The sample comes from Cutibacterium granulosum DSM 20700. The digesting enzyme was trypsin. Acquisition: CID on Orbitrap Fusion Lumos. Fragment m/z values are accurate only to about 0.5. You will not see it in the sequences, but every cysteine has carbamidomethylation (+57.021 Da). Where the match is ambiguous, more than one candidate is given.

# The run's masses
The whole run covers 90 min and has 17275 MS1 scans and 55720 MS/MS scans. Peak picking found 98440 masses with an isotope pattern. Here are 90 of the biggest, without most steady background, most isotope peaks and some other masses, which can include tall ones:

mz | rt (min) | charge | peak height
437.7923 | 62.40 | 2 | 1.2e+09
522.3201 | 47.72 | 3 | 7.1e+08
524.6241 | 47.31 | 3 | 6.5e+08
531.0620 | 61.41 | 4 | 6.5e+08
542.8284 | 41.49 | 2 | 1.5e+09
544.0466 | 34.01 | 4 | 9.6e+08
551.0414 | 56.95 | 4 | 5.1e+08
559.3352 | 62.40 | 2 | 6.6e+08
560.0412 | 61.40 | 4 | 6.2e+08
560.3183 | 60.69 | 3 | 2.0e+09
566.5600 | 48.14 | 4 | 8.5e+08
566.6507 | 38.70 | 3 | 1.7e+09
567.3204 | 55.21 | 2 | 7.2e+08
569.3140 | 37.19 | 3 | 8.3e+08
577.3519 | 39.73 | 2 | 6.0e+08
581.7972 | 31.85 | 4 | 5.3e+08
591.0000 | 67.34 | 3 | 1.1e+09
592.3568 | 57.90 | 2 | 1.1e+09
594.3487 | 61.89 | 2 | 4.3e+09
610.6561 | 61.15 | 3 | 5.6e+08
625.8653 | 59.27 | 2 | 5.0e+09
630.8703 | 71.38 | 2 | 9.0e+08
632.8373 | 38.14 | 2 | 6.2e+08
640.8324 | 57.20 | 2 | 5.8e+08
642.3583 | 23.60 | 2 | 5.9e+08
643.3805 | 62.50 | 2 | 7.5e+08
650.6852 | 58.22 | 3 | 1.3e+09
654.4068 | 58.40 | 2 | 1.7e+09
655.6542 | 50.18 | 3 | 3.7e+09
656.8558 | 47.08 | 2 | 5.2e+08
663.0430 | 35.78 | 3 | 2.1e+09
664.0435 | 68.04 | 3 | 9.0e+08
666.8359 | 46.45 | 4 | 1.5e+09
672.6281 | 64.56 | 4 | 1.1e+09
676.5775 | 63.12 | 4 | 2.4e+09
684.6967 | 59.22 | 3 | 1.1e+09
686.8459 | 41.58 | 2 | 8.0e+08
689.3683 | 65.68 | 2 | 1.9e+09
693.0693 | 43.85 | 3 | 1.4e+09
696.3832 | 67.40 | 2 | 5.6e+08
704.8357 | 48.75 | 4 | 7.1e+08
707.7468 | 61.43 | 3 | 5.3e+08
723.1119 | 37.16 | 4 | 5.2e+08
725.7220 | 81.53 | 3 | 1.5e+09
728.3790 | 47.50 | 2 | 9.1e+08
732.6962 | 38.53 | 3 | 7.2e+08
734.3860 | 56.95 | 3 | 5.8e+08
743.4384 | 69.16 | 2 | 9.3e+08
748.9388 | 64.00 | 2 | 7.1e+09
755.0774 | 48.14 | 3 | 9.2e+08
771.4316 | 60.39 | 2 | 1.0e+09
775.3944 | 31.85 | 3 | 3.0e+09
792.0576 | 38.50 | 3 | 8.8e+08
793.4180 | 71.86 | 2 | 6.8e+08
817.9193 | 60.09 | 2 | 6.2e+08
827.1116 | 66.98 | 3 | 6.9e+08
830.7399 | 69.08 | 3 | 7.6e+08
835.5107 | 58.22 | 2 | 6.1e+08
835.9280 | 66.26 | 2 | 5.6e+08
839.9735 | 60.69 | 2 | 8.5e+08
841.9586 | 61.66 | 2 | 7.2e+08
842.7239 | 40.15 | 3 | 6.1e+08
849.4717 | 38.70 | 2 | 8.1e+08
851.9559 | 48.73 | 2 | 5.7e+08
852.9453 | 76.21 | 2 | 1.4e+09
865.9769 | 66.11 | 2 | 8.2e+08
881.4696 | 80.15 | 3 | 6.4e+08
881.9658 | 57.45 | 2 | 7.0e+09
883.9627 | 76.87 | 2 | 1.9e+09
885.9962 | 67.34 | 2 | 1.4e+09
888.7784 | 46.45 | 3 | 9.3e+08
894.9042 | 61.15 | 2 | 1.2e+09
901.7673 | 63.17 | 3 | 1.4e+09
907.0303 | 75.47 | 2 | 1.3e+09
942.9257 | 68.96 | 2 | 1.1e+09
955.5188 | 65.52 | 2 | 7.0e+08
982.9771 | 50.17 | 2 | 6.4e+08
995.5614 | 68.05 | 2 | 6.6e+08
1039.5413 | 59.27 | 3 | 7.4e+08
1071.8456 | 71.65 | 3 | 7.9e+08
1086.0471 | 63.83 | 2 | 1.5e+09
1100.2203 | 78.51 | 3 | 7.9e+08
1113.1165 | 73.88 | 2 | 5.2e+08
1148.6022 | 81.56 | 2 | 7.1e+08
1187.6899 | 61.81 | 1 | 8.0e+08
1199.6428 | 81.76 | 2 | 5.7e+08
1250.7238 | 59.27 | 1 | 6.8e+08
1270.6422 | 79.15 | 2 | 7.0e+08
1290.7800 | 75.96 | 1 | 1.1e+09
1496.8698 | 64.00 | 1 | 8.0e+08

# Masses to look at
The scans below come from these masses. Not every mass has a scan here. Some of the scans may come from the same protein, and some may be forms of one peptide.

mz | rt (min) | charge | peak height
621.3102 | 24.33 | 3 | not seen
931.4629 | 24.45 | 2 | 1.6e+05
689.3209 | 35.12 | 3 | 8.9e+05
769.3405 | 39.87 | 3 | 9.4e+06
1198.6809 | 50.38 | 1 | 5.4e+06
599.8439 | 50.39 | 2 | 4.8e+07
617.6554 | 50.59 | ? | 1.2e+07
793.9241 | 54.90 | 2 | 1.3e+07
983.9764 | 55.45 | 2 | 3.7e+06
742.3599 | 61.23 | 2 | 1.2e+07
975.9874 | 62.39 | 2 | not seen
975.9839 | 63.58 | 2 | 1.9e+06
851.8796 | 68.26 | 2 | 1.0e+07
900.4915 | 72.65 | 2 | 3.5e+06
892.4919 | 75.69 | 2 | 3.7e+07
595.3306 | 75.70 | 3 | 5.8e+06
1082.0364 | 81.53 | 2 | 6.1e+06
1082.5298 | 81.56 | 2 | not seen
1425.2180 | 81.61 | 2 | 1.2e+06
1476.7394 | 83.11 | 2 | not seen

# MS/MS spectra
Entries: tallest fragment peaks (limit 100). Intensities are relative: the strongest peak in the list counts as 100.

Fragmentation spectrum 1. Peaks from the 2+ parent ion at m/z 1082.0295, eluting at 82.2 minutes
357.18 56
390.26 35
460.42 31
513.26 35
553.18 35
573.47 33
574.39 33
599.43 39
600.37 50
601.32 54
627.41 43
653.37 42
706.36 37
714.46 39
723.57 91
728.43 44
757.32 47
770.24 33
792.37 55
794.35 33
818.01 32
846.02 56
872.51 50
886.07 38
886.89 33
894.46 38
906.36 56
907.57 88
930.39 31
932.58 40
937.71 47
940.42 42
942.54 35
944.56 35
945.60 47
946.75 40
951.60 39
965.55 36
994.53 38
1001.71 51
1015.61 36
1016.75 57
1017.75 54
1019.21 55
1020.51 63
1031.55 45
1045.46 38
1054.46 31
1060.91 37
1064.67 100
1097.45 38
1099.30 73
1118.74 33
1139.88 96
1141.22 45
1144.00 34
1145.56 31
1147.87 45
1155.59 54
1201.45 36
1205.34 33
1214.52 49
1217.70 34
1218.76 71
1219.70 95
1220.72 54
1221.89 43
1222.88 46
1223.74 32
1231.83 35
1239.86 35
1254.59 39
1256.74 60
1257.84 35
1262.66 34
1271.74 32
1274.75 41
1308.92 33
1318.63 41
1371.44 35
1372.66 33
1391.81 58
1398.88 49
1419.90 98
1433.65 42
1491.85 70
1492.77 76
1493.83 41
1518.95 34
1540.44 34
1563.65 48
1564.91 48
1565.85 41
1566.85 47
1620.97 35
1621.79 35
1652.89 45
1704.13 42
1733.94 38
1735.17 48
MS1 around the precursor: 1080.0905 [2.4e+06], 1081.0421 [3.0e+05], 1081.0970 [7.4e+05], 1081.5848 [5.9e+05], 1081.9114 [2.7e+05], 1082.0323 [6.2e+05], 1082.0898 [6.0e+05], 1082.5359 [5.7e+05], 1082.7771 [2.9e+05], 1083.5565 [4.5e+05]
Sequence: unidentified

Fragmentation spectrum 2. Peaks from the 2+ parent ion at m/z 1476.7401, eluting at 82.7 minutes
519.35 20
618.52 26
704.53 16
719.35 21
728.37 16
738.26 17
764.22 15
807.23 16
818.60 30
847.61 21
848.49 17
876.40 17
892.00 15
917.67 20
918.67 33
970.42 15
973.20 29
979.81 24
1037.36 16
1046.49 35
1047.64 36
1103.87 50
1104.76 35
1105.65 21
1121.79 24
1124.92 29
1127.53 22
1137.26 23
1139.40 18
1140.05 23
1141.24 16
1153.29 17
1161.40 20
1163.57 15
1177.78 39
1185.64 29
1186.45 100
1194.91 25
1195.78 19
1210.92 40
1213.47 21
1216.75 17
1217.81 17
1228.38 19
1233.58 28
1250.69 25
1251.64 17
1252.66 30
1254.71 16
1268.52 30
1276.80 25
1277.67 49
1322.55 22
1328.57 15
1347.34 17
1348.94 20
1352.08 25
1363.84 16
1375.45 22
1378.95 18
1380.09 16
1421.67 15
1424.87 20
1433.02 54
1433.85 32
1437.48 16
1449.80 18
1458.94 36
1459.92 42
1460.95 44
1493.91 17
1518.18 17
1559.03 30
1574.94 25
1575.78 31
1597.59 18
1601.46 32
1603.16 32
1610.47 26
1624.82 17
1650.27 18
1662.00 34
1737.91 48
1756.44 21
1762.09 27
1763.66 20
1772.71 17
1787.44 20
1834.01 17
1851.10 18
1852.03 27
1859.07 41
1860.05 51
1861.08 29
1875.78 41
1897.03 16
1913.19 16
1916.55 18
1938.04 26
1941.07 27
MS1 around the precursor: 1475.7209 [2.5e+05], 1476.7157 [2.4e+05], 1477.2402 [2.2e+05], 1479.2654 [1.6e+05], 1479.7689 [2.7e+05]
Sequence: LQGELGFEDLLYDDQIGEVSIVGVGMR
Conf.: 99%
Source protein: Aspartokinase (L860_06625, A0A9X5LTA7)
Matched peaks: 519.35: y5, 618.52: y6, 728.37: b7-NH3, 818.60: y8, 917.67: y9, 1046.49: y10, 1103.87: y11, 1104.76: y11 isotope, 1216.75: y12, 1378.95: b12, 1380.09: b12 isotope, 1459.92: y14, 1460.95: y14 isotope, 1493.91: b13, 1574.94: y15, 1575.78: y15 isotope, 1737.91: y16, 1834.01: y17-NH3, 1851.10: y17

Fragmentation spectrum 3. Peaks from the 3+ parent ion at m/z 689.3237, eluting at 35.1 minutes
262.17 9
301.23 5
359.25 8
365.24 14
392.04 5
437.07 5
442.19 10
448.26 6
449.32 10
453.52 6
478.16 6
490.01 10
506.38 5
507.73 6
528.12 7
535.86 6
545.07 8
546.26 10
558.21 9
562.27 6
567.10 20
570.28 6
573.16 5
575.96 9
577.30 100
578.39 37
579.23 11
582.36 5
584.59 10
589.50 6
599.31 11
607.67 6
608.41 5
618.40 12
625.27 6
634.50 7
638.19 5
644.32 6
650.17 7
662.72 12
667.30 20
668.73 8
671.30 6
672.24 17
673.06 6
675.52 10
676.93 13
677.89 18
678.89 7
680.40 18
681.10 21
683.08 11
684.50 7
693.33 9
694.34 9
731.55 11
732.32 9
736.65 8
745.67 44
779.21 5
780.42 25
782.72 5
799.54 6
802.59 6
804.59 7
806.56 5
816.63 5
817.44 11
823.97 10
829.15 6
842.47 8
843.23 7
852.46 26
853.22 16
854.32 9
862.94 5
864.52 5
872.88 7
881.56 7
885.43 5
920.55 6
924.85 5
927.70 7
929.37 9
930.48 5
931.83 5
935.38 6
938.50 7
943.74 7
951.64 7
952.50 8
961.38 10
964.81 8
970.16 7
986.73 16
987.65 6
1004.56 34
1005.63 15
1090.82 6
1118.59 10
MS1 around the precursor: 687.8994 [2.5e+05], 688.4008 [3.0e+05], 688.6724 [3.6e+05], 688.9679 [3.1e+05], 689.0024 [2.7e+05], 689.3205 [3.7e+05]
Sequence: SSFSHKPGTWVCDPDFAK
Conf.: 75%
Source protein: Aspartokinase (L860_06625, A0A9X5LTA7), if the peptide is right
Matched peaks: 365.24: y3, 546.26: b5, 558.21: b10++, 577.30: y5, 578.39: y5 isotope, 745.67: b13++, 842.47: b15-H2O++, 852.46: y7, 872.88: y15++, 929.37: b9, 930.48: b9 isotope

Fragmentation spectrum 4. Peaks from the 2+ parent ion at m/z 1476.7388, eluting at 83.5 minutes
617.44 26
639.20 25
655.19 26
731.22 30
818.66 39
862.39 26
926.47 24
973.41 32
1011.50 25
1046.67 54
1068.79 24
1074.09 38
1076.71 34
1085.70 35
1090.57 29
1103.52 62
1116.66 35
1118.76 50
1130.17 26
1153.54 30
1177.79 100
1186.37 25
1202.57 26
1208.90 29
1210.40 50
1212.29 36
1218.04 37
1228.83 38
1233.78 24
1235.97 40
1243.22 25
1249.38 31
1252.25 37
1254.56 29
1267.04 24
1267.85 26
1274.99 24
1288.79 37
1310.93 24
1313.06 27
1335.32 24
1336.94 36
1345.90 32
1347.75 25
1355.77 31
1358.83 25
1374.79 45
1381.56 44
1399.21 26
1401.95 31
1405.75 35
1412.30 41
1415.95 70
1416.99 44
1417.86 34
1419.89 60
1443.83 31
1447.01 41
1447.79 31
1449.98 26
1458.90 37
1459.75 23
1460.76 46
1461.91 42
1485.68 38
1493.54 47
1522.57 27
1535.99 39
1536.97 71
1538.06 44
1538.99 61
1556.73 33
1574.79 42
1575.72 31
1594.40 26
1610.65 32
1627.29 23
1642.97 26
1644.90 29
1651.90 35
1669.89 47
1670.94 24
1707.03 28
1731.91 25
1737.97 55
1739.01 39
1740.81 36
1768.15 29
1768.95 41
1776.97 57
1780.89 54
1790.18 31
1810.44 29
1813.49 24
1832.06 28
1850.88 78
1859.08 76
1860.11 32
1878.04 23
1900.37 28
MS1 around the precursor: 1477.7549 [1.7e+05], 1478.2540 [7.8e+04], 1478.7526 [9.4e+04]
Same precursor as scan 2. Shared peaks include that scan's b13, y8, y10, y11, y15, y16 and y17.
Sequence: LQGELGFEDLLYDDQIGEVSIVGVGMR
Conf.: 90%
Source protein: Aspartokinase (L860_06625, A0A9X5LTA7)
Matched peaks: 731.22: y7, 818.66: y8, 1046.67: y10, 1103.52: y11, 1493.54: b13, 1574.79: y15, 1575.72: y15 isotope, 1737.97: y16, 1739.01: y16 isotope, 1850.88: y17

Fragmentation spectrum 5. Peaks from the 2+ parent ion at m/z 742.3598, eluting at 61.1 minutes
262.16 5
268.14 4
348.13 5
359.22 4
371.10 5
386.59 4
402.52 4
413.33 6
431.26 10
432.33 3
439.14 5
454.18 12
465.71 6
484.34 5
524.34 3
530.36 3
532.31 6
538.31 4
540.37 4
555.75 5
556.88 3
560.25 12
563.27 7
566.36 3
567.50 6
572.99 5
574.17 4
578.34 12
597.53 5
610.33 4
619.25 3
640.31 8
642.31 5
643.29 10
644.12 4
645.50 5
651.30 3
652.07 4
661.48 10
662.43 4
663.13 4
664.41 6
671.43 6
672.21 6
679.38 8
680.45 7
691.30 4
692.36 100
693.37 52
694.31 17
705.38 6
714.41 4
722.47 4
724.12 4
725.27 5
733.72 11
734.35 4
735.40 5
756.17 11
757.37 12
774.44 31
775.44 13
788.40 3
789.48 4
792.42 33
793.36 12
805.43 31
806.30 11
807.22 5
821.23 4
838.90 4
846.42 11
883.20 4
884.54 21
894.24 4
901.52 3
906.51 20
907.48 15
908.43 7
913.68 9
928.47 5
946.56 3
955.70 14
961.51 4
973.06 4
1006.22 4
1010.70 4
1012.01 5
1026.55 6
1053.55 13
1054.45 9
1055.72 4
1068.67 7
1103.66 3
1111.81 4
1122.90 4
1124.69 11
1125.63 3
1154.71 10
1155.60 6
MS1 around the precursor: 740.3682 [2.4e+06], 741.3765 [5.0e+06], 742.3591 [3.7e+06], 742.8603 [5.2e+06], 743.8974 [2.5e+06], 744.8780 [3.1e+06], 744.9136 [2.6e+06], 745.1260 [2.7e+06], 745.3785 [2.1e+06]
Sequence: TDITFTLPMSDSR
Conf.: 99%
Source protein: Aspartokinase (L860_06625, A0A9X5LTA7)
Matched peaks: 262.16: y2, 359.22: y3-H2O, 413.33: b4-H2O, 431.26: b4, 432.33: b4 isotope, 560.25: b5-H2O, 578.34: b5, 679.38: b6, 692.36: y6, 693.37: y6 isotope, 733.72: precursor-H2O++, 774.44: b7-H2O, 775.44: b7-H2O isotope, 788.40: y7-NH3, 792.42: b7, 793.36: b7 isotope, 805.43: y7, 806.30: y7 isotope, 906.51: y8, 1053.55: y9, 1054.45: y9 isotope, 1154.71: y10, 1155.60: y10 isotope

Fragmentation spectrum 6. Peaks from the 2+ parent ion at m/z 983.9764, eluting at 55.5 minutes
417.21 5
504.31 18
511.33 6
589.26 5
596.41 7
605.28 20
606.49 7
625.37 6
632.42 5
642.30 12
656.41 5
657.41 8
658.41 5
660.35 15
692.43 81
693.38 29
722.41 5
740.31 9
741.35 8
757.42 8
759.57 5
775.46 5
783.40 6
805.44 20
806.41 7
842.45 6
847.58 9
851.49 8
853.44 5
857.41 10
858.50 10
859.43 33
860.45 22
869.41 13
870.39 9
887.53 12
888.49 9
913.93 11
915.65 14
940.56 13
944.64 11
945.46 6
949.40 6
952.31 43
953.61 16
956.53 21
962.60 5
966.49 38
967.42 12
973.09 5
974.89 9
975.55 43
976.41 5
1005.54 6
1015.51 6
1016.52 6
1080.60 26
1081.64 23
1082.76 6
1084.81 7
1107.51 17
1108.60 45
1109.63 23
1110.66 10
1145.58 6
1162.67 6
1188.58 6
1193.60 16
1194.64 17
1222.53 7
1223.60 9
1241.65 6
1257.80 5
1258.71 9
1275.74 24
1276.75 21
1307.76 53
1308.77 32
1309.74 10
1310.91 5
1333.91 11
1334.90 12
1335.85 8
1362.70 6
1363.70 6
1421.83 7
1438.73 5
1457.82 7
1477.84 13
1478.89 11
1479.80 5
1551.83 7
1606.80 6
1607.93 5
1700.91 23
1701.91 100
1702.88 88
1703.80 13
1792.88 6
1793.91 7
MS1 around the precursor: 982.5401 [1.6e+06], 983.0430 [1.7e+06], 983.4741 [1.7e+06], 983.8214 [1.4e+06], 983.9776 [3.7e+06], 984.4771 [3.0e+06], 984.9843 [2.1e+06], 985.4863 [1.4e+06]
Sequence: AMASEGINLQM[+15.9949]ISTSEIR
Conf.: 90%
Source protein: Aspartokinase (L860_06625, A0A9X5LTA7)
Matched peaks: 417.21: y3, 504.31: y4, 605.28: y5, 632.42: a7, 642.30: b7-H2O, 660.35: b7, 692.43: y6, 693.38: y6 isotope, 757.42: b8-NH3, 805.44: y7, 806.41: y7 isotope, 847.58: y15++, 869.41: b9-H2O, 887.53: b9, 888.49: b9 isotope, 952.31: y8, 974.89: precursor-H2O++, 1015.51: b10, 1080.60: y9, 1145.58: b11-NH3, 1162.67: b11, 1193.60: y10, 1257.80: b12-H2O, 1258.71: b12-NH3, 1275.74: b12, 1276.75: b12 isotope, 1307.76: y11, 1308.77: y11 isotope, 1362.70: b13, 1363.70: b13 isotope, 1477.84: y13, 1478.89: y13 isotope, 1606.80: y14, 1607.93: y14 isotope, 1792.88: b17, 1793.91: b17 isotope

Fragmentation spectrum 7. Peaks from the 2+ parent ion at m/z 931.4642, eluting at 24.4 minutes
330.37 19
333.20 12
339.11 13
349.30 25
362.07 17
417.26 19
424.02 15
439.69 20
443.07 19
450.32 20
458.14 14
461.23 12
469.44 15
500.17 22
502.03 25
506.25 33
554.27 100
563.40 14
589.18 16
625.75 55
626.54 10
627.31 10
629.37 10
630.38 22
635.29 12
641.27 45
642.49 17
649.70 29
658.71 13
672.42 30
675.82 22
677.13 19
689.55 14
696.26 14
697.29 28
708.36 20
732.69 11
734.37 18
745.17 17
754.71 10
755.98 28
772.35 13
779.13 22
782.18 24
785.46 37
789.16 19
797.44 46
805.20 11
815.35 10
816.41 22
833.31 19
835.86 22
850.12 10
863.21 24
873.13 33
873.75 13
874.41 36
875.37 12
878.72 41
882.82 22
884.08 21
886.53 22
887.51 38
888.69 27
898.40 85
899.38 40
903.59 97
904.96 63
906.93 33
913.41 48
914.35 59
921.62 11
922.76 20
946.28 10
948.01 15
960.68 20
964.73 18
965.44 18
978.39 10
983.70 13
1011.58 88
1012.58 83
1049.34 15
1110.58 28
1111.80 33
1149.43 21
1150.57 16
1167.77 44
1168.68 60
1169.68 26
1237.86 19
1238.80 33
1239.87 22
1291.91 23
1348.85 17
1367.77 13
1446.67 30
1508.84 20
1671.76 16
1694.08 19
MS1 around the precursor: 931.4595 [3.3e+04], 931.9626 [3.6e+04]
Sequence: SYTGSQAGVITTAAHGNAR
Conf.: 99%
Source protein: Aspartokinase (L860_06625, A0A9X5LTA7)
Matched peaks: 417.26: y4, 506.25: y10++, 554.27: y5, 696.26: y7, 734.37: b8-H2O, 755.98: y16++, 797.44: y8, 898.40: y9, 899.38: y9 isotope, 922.76: precursor-H2O++, 1011.58: y10, 1110.58: y11, 1167.77: y12, 1238.80: y13, 1239.87: y13 isotope

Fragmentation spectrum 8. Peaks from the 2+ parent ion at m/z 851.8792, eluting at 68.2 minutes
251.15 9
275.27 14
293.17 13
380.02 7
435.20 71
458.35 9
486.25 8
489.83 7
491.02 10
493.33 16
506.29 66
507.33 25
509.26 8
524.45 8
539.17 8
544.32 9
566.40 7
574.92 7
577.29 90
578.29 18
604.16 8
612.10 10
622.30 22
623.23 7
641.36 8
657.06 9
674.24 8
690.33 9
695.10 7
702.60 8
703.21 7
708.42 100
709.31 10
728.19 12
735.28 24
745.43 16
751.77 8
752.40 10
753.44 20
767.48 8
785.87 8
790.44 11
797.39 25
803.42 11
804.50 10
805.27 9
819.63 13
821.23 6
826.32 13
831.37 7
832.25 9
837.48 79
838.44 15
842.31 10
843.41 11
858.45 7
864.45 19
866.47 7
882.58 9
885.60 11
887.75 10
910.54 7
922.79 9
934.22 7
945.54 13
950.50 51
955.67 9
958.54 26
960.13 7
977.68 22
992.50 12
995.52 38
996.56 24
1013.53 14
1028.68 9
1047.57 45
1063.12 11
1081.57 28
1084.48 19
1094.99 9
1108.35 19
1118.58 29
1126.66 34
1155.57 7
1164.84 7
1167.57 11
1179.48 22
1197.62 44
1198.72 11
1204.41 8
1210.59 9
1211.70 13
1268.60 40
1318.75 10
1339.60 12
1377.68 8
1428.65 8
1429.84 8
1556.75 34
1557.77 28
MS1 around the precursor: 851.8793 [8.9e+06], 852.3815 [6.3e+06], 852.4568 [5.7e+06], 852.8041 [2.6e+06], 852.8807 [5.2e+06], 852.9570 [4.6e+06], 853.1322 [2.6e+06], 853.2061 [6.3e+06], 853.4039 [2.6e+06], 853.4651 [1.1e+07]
Sequence: ISYEEMLEMAACGAK
Conf.: 99%
Source protein: Aspartokinase (L860_06625, A0A9X5LTA7)
Matched peaks: 275.27: y3, 435.20: y4, 493.33: b4, 506.29: y5, 507.33: y5 isotope, 577.29: y6, 578.29: y6 isotope, 622.30: b5, 623.23: b5 isotope, 708.42: y7, 709.31: y7 isotope, 753.44: b6, 837.48: y8, 838.44: y8 isotope, 866.47: b7, 950.50: y9, 995.52: b8, 996.56: b8 isotope, 1081.57: y10, 1126.66: b9, 1197.62: b10, 1198.72: b10 isotope, 1210.59: y11, 1268.60: b11, 1339.60: y12, 1428.65: b12, 1429.84: b12 isotope, 1556.75: b14, 1557.77: b14 isotope

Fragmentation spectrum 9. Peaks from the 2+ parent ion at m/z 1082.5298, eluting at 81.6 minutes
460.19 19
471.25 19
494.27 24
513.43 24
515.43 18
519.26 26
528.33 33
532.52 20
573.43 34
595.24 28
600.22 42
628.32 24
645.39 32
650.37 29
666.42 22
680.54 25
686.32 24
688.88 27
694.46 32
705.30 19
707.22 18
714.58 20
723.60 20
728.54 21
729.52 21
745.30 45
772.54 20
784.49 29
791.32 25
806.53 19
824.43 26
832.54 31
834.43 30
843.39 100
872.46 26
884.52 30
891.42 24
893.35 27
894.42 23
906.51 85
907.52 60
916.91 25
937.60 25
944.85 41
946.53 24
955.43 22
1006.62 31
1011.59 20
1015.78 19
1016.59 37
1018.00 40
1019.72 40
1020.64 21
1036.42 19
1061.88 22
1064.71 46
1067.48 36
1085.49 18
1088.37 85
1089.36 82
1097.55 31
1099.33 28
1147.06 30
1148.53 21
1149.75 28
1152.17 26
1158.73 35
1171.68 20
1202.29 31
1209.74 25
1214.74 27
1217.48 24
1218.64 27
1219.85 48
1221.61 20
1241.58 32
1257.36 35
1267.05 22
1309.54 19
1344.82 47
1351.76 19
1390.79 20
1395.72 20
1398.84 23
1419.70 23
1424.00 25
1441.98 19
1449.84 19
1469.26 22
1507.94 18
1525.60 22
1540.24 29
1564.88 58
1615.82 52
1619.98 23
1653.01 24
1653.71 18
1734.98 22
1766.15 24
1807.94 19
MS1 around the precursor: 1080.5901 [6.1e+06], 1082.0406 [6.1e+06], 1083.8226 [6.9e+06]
Sequence: AAHTAFGLDAEGEAVVYAGTGR at M+1
Conf.: 50%
Other possibilities: M[+15.9949]TATASHTEQLADFRAELR (5%)
Another sequence also explains some of the peaks.
Source protein: Aspartokinase (L860_06625, A0A9X5LTA7), if the peptide is right
Matched peaks, taking the likeliest candidate: 628.32: a7, 705.30: y7-H2O, 723.60: y7, 884.52: b9, 893.35: y9, 937.60: b10-H2O, 955.43: b10, 1564.88: y16

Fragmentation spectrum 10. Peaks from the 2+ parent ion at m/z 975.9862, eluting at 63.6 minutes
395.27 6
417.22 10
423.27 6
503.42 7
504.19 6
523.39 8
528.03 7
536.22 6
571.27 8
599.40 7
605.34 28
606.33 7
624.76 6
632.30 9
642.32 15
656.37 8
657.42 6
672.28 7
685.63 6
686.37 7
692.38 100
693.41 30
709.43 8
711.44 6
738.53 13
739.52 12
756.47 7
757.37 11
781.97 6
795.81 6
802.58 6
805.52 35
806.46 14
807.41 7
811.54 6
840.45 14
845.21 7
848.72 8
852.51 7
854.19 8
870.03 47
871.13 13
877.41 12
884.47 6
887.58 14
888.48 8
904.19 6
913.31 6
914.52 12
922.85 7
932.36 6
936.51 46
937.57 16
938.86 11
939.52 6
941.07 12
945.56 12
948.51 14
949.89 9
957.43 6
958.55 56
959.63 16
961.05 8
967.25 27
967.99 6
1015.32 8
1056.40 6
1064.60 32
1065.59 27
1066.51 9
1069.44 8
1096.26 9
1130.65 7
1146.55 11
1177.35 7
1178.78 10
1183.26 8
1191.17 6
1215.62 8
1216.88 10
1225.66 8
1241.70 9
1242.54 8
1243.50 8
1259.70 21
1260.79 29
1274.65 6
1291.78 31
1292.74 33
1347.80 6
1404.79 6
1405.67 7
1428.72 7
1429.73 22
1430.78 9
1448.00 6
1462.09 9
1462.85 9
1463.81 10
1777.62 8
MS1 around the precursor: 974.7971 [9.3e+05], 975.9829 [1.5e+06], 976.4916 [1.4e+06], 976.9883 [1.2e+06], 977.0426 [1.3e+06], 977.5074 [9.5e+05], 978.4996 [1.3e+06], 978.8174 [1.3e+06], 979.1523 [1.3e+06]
Compared with scan 6, this peptide measures about 15.98 Da lighter. The peaks in common include scan 6's b9, y3, y5, y6 and y7. Moved by the same mass: scan 6's b11 to 1146.55, b12 to 1259.70, y8 to 936.51, y9 to 1064.60, y11 to 1291.78.
Sequence: AMASEGINLQMISTSEIR
Conf.: 99%
Source protein: Aspartokinase (L860_06625, A0A9X5LTA7)
Matched peaks: 417.22: y3, 605.34: y5, 606.33: y5 isotope, 632.30: a7, 642.32: b7-H2O, 692.38: y6, 693.41: y6 isotope, 756.47: b8-H2O, 757.37: b8-NH3, 805.52: y7, 806.46: y7 isotope, 887.58: b9, 888.48: b9 isotope, 936.51: y8, 937.57: y8 isotope, 967.25: precursor-H2O++, 1064.60: y9, 1065.59: y9 isotope, 1146.55: b11, 1241.70: b12-H2O, 1242.54: b12-H2O isotope, 1259.70: b12, 1274.65: y11-NH3, 1291.78: y11, 1404.79: y12, 1405.67: y12 isotope, 1429.73: b14-H2O, 1430.78: b14-H2O isotope

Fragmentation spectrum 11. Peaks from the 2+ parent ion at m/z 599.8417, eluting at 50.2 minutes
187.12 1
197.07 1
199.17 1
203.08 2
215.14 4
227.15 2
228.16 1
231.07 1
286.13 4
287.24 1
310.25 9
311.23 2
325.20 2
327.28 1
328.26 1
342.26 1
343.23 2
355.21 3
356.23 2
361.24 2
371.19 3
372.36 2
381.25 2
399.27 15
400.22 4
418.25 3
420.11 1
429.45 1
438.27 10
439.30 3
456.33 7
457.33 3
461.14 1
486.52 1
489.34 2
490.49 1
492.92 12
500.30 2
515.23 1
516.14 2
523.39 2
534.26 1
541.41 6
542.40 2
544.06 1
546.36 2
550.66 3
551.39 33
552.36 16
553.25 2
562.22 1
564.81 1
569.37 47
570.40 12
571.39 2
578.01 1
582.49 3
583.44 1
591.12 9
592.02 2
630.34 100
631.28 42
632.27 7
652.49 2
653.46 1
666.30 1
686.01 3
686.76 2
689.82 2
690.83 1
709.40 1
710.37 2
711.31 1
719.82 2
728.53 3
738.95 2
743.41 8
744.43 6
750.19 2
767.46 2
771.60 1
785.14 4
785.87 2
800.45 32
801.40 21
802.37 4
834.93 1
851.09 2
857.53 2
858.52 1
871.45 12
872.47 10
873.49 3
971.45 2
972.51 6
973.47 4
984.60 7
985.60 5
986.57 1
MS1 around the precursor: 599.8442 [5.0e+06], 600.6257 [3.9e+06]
Sequence: ITIAGIPDSVGR
Conf.: 99%
Source protein: Aspartokinase (L860_06625, A0A9X5LTA7)
Matched peaks: 310.25: b3-H2O, 371.19: a4, 399.27: b4, 418.25: y4, 438.27: b5-H2O, 456.33: b5, 457.33: b5 isotope, 492.92: y10++, 541.41: a6, 551.39: b6-H2O, 552.36: b6-H2O isotope, 569.37: b6, 570.40: b6 isotope, 591.12: precursor-H2O++, 630.34: y6, 631.28: y6 isotope, 743.41: y7, 800.45: y8, 801.40: y8 isotope, 871.45: y9, 984.60: y10, 985.60: y10 isotope

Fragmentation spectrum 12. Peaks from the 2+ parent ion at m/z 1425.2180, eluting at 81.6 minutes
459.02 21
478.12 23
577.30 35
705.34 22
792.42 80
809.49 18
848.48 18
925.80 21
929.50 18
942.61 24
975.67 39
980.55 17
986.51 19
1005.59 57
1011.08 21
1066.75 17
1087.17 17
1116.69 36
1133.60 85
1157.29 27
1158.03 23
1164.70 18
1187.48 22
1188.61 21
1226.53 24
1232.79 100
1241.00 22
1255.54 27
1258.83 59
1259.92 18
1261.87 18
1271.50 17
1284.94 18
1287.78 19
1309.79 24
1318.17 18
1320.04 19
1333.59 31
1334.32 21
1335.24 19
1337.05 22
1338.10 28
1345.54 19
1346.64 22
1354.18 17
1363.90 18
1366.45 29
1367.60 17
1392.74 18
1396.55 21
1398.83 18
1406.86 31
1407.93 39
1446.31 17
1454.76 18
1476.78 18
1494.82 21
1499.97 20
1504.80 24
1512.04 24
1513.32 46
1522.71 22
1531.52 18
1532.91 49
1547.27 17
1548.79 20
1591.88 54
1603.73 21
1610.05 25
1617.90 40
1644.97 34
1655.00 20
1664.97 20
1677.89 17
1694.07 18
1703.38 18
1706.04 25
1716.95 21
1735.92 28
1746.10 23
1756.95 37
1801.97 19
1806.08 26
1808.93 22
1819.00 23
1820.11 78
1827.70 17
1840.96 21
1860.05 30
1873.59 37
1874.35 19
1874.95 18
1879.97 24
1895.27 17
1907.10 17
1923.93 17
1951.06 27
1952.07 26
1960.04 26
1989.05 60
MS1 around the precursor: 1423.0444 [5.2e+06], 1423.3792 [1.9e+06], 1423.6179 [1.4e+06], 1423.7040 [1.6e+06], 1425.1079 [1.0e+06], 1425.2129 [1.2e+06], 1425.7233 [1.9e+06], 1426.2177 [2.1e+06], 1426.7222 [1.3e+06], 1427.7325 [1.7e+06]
Sequence: IFETIADAGINIDMIVQNVSQVMN[+0.9840]GR
Conf.: 85%
Source protein: Aspartokinase (L860_06625, A0A9X5LTA7)
Matched peaks: 577.30: y5, 705.34: y6, 792.42: y7, 1005.59: y9, 1133.60: y10, 1232.79: y11, 1258.83: b12, 1259.92: b12 isotope, 1476.78: y13, 1504.80: b14, 1591.88: y14, 1617.90: b15, 1716.95: b16, 1801.97: y16-NH3, 1819.00: y16, 1989.05: y18

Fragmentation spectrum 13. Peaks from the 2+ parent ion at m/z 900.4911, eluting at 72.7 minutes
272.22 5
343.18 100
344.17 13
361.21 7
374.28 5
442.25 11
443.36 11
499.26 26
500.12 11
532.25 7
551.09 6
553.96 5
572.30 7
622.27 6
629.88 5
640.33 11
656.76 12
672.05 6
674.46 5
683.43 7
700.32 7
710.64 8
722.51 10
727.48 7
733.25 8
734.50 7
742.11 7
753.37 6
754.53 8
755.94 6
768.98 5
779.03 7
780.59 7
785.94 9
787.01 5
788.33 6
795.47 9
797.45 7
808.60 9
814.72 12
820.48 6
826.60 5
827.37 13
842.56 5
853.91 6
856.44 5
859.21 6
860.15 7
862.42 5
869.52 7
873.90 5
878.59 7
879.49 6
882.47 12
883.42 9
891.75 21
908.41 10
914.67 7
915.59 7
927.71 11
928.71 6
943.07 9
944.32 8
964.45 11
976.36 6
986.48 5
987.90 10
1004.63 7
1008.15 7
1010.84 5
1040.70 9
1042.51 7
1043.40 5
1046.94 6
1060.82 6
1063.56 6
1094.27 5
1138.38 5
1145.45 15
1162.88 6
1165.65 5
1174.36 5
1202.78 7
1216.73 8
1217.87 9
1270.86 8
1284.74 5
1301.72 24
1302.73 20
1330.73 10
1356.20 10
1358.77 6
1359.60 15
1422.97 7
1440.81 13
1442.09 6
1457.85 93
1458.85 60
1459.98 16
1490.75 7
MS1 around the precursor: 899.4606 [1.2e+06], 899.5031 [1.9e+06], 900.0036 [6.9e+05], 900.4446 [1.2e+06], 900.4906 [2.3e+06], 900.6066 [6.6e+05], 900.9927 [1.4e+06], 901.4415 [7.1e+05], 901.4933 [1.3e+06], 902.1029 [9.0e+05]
Sequence: QSAALLAM[+15.9949]ALSDIGVPAR
Conf.: 99%
Source protein: Aspartokinase (L860_06625, A0A9X5LTA7)
Matched peaks: 343.18: y3, 442.25: y4, 499.26: y5, 500.12: y5 isotope, 727.48: y7, 797.45: y8-NH3, 856.44: b9-NH3, 891.75: precursor-H2O++, 927.71: y9, 928.71: y9 isotope, 986.48: b10, 1145.45: y11, 1216.73: y12, 1284.74: b13-NH3, 1301.72: b13, 1302.73: b13 isotope, 1330.73: a14, 1358.77: b14, 1440.81: b15-NH3, 1457.85: b15, 1458.85: b15 isotope

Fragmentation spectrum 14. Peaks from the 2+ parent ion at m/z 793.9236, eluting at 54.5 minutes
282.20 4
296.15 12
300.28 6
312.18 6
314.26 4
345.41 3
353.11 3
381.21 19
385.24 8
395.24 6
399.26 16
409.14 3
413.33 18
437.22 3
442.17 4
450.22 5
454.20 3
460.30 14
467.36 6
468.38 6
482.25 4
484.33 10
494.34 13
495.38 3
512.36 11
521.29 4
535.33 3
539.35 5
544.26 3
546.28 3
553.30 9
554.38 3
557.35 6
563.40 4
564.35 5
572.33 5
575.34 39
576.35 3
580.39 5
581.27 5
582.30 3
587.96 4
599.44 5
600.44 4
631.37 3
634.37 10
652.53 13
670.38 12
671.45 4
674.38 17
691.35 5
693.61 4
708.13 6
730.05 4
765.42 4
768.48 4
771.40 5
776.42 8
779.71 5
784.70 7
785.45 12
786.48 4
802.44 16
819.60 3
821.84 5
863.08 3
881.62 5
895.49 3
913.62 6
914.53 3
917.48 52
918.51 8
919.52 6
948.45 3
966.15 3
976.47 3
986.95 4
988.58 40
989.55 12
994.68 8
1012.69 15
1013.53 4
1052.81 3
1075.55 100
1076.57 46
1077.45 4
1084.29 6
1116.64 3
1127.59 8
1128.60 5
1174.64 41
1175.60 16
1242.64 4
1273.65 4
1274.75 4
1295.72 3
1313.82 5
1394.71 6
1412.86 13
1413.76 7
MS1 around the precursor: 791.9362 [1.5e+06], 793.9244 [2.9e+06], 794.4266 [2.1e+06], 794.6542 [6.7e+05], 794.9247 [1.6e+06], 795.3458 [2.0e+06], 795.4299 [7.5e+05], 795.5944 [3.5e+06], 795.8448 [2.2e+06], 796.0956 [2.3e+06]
Sequence: ISIVVSADQVDDAVR
Conf.: 99%
Source protein: Aspartokinase (L860_06625, A0A9X5LTA7)
Matched peaks: 296.15: b3-H2O, 314.26: b3, 345.41: y3, 385.24: a4, 395.24: b4-H2O, 413.33: b4, 460.30: y4, 484.33: a5, 494.34: b5-H2O, 495.38: b5-H2O isotope, 512.36: b5, 557.35: y5-H2O, 575.34: y5, 576.35: y5 isotope, 599.44: b6, 652.53: b7-H2O, 670.38: b7, 671.45: b7 isotope, 674.38: y6, 802.44: y7, 895.49: b9-H2O, 913.62: b9, 914.53: b9 isotope, 917.48: y8, 918.51: y8 isotope, 988.58: y9, 989.55: y9 isotope, 994.68: b10-H2O, 1012.69: b10, 1013.53: b10 isotope, 1075.55: y10, 1076.57: y10 isotope, 1127.59: b11, 1128.60: b11 isotope, 1174.64: y11, 1175.60: y11 isotope, 1242.64: b12, 1273.65: y12, 1274.75: y12 isotope, 1295.72: b13-H2O, 1313.82: b13, 1394.71: b14-H2O, 1412.86: b14, 1413.76: b14 isotope

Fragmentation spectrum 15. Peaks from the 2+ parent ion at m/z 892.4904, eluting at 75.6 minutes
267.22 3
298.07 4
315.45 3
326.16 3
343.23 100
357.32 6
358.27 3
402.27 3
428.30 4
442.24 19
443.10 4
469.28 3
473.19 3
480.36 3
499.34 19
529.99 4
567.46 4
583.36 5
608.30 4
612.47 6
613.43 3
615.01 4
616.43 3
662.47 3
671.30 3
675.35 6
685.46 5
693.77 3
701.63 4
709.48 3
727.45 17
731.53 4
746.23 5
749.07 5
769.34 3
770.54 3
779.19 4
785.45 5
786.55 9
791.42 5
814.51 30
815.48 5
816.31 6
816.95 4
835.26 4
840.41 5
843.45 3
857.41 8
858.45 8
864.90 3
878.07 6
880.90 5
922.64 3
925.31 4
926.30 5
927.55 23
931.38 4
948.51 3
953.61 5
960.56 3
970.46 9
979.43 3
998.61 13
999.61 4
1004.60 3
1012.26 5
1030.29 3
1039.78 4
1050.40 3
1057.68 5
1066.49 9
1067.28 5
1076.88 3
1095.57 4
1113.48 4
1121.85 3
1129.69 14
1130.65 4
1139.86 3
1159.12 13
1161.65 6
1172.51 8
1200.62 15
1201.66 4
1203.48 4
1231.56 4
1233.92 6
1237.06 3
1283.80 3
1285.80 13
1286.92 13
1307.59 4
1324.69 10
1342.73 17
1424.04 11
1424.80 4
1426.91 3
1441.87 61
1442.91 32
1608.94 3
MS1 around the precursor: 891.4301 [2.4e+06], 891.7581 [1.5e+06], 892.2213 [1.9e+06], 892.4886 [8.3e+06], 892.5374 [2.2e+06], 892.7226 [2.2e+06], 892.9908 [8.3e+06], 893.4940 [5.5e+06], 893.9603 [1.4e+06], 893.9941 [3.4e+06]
Against scan 13, this peptide measures about 16.00 Da lighter. Shared peaks include that scan's y3, y4, y5, y7 and y9. Shifted by that mass: that scan's b10 to 970.46, b13 to 1285.80, b14 to 1342.73, b15 to 1441.87, y11 to 1129.69.
Sequence: QSAALLAMALSDIGVPAR
Conf.: 99%
Source protein: Aspartokinase (L860_06625, A0A9X5LTA7)
Matched peaks: 326.16: y3-NH3, 343.23: y3, 442.24: y4, 443.10: y4 isotope, 499.34: y5, 567.46: b6-NH3, 612.47: y6, 613.43: y6 isotope, 709.48: y7-H2O, 727.45: y7, 769.34: b8-NH3, 786.55: b8, 814.51: y8, 815.48: y8 isotope, 840.41: b9-NH3, 857.41: b9, 927.55: y9, 953.61: b10-NH3, 970.46: b10, 998.61: y10, 999.61: y10 isotope, 1057.68: b11, 1129.69: y11, 1130.65: y11 isotope, 1172.51: b12, 1200.62: y12, 1201.66: y12 isotope, 1285.80: b13, 1286.92: b13 isotope, 1324.69: b14-H2O, 1342.73: b14, 1426.91: y14, 1441.87: b15, 1442.91: b15 isotope

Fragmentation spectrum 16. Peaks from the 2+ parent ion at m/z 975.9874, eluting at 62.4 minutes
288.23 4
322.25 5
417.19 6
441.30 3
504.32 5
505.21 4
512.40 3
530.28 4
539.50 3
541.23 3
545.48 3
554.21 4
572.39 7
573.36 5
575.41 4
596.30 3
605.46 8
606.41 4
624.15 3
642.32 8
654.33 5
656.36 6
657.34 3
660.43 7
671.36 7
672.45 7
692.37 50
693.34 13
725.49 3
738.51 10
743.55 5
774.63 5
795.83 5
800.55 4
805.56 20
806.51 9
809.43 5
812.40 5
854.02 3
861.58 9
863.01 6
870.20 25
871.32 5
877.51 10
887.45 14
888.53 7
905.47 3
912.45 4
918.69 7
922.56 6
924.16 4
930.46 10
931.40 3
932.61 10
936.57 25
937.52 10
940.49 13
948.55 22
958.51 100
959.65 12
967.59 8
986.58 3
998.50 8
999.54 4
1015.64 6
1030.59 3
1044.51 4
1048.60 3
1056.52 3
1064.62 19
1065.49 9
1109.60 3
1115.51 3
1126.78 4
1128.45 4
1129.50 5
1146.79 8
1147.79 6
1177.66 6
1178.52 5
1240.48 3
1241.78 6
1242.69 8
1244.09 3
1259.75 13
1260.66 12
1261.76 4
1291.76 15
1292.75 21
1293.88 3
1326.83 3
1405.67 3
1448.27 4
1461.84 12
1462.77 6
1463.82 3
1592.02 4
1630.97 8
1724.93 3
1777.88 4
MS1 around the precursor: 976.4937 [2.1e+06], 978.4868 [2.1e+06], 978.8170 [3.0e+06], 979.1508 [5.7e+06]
The same precursor as scan 10. The peaks in common include that scan's b12, y3, y5, y6, y7, y8, y9 and y11.
Sequence: AMASEGINLQMISTSEIR
Conf.: 99%
Source protein: Aspartokinase (L860_06625, A0A9X5LTA7)
Matched peaks: 288.23: y2, 417.19: y3, 504.32: y4, 605.46: y5, 606.41: y5 isotope, 642.32: b7-H2O, 660.43: b7, 692.37: y6, 693.34: y6 isotope, 805.56: y7, 806.51: y7 isotope, 887.45: b9, 888.53: b9 isotope, 936.57: y8, 937.52: y8 isotope, 940.49: y17++, 998.50: b10-NH3, 999.54: b10-NH3 isotope, 1015.64: b10, 1064.62: y9, 1065.49: y9 isotope, 1129.50: b11-NH3, 1146.79: b11, 1147.79: b11 isotope, 1177.66: y10, 1178.52: y10 isotope, 1242.69: b12-NH3, 1259.75: b12, 1260.66: b12 isotope, 1291.76: y11, 1461.84: y13, 1462.77: y13 isotope

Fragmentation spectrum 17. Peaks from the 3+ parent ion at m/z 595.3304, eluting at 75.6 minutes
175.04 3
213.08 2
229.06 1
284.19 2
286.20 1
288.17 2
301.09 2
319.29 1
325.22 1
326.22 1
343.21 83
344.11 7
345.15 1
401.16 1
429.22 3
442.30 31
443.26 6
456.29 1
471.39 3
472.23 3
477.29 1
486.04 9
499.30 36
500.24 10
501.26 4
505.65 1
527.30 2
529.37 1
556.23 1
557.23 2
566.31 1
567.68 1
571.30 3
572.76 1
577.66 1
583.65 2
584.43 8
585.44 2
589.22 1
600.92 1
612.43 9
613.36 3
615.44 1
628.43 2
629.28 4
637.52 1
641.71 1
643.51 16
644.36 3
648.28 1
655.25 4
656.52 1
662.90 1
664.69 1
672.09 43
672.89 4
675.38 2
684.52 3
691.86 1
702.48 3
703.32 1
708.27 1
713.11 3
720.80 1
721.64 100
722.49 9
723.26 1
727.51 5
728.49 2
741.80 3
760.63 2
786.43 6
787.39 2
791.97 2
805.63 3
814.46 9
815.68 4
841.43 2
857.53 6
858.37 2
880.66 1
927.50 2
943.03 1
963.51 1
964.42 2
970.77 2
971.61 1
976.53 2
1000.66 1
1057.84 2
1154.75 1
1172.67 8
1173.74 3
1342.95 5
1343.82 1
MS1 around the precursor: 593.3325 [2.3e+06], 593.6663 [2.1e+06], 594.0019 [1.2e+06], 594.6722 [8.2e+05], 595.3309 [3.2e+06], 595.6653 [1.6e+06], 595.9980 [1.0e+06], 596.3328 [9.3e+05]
The same neutral mass as scan 15, in a different charge state and at about the same time. Shared peaks include scan 15's b12, y3, y4, y5, y6, y7, y8 and y9.
Sequence: QSAALLAMALSDIGVPAR
Conf.: 99%
Source protein: Aspartokinase (L860_06625, A0A9X5LTA7)
Matched peaks: 175.04: y1, 343.21: y3, 429.22: b9++, 442.30: y4, 471.39: b5, 486.04: b10++, 499.30: y5, 500.24: y5 isotope, 584.43: b6, 585.44: b6 isotope, 612.43: y6, 613.36: y6 isotope, 643.51: b13++, 672.09: b14++, 721.64: b15++, 727.51: y7, 728.49: y7 isotope, 786.43: b8, 787.39: b8 isotope, 805.63: b17++, 814.46: y8, 857.53: b9, 858.37: b9 isotope, 927.50: y9, 1172.67: b12, 1173.74: b12 isotope

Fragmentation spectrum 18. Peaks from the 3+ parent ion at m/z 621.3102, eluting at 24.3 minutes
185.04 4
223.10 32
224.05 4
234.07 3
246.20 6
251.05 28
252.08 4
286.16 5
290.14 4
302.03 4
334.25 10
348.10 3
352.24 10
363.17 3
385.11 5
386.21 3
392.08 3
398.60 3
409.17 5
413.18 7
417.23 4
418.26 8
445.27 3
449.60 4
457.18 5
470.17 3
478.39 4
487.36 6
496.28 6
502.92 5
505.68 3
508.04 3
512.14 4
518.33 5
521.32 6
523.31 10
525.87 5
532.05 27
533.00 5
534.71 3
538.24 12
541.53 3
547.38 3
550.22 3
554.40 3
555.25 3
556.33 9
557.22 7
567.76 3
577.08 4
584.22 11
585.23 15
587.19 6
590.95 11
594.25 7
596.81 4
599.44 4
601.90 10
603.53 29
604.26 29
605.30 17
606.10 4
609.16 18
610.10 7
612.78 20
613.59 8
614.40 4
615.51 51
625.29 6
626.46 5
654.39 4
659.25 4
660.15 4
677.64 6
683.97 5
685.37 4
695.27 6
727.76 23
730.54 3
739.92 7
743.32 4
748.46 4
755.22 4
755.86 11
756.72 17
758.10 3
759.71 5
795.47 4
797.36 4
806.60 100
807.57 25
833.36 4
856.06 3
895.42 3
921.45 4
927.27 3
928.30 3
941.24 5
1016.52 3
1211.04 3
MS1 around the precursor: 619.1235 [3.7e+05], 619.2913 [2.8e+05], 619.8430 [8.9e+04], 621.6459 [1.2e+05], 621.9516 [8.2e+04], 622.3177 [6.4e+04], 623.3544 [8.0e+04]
The same neutral mass as scan 7, at another charge and at about the same time. Recurring here: scan 7's y5, y8 and y16++.
Sequence: SYTGSQAGVITTAAHGNAR
Conf.: 99%
Source protein: Aspartokinase (L860_06625, A0A9X5LTA7)
Matched peaks: 223.10: a2, 246.20: y2, 251.05: b2, 334.25: b3-H2O, 352.24: b3, 409.17: b4, 496.28: b5, 538.24: y17+++, 554.40: y5, 584.22: y12++ or b12++, 615.51: precursor-H2O+++, 625.29: y6, 695.27: b7, 727.76: y15++, 755.86: y16++, 797.36: y8, 806.60: y17++

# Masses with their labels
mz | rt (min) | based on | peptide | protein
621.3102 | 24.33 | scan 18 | SYTGSQAGVITTAAHGNAR | Aspartokinase (A0A9X5LTA7)
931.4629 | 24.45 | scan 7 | SYTGSQAGVITTAAHGNAR | Aspartokinase (A0A9X5LTA7)
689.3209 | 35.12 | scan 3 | SSFSHKPGTWVCDPDFAK (uncertain) | Aspartokinase (A0A9X5LTA7), if the peptide is right
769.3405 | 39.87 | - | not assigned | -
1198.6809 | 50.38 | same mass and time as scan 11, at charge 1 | ITIAGIPDSVGR | Aspartokinase (A0A9X5LTA7)
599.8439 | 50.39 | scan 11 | ITIAGIPDSVGR | Aspartokinase (A0A9X5LTA7)
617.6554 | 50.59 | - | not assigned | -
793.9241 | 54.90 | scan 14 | ISIVVSADQVDDAVR | Aspartokinase (A0A9X5LTA7)
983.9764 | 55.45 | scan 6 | AMASEGINLQM[+15.9949]ISTSEIR | Aspartokinase (A0A9X5LTA7)
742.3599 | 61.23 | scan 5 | TDITFTLPMSDSR | Aspartokinase (A0A9X5LTA7)
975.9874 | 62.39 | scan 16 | AMASEGINLQMISTSEIR | Aspartokinase (A0A9X5LTA7)
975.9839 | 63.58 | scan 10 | AMASEGINLQMISTSEIR | Aspartokinase (A0A9X5LTA7)
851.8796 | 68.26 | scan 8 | ISYEEMLEMAACGAK | Aspartokinase (A0A9X5LTA7)
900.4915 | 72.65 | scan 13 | QSAALLAM[+15.9949]ALSDIGVPAR | Aspartokinase (A0A9X5LTA7)
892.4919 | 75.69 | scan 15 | QSAALLAMALSDIGVPAR | Aspartokinase (A0A9X5LTA7)
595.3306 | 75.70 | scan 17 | QSAALLAMALSDIGVPAR | Aspartokinase (A0A9X5LTA7)
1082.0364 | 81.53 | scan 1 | not assigned | -
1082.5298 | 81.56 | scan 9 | AAHTAFGLDAEGEAVVYAGTGR at M+1 (only a guess) | Aspartokinase (A0A9X5LTA7), if the peptide is right
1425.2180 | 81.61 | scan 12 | IFETIADAGINIDMIVQNVSQVMN[+0.9840]GR | Aspartokinase (A0A9X5LTA7)
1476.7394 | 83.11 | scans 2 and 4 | LQGELGFEDLLYDDQIGEVSIVGVGMR | Aspartokinase (A0A9X5LTA7)

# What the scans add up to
- Scans 2, 4, 5, 6, 7, 8, 10, 11, 12, 13, 14, 15, 16, 17 and 18: 9 peptides of Aspartokinase (L860_06625, A0A9X5LTA7). These scans cover residues 76-112, 196-210, 273-284, 288-326, 335-361 and 373-405 of its 427 residues. Scans 3 and 9 may belong here too.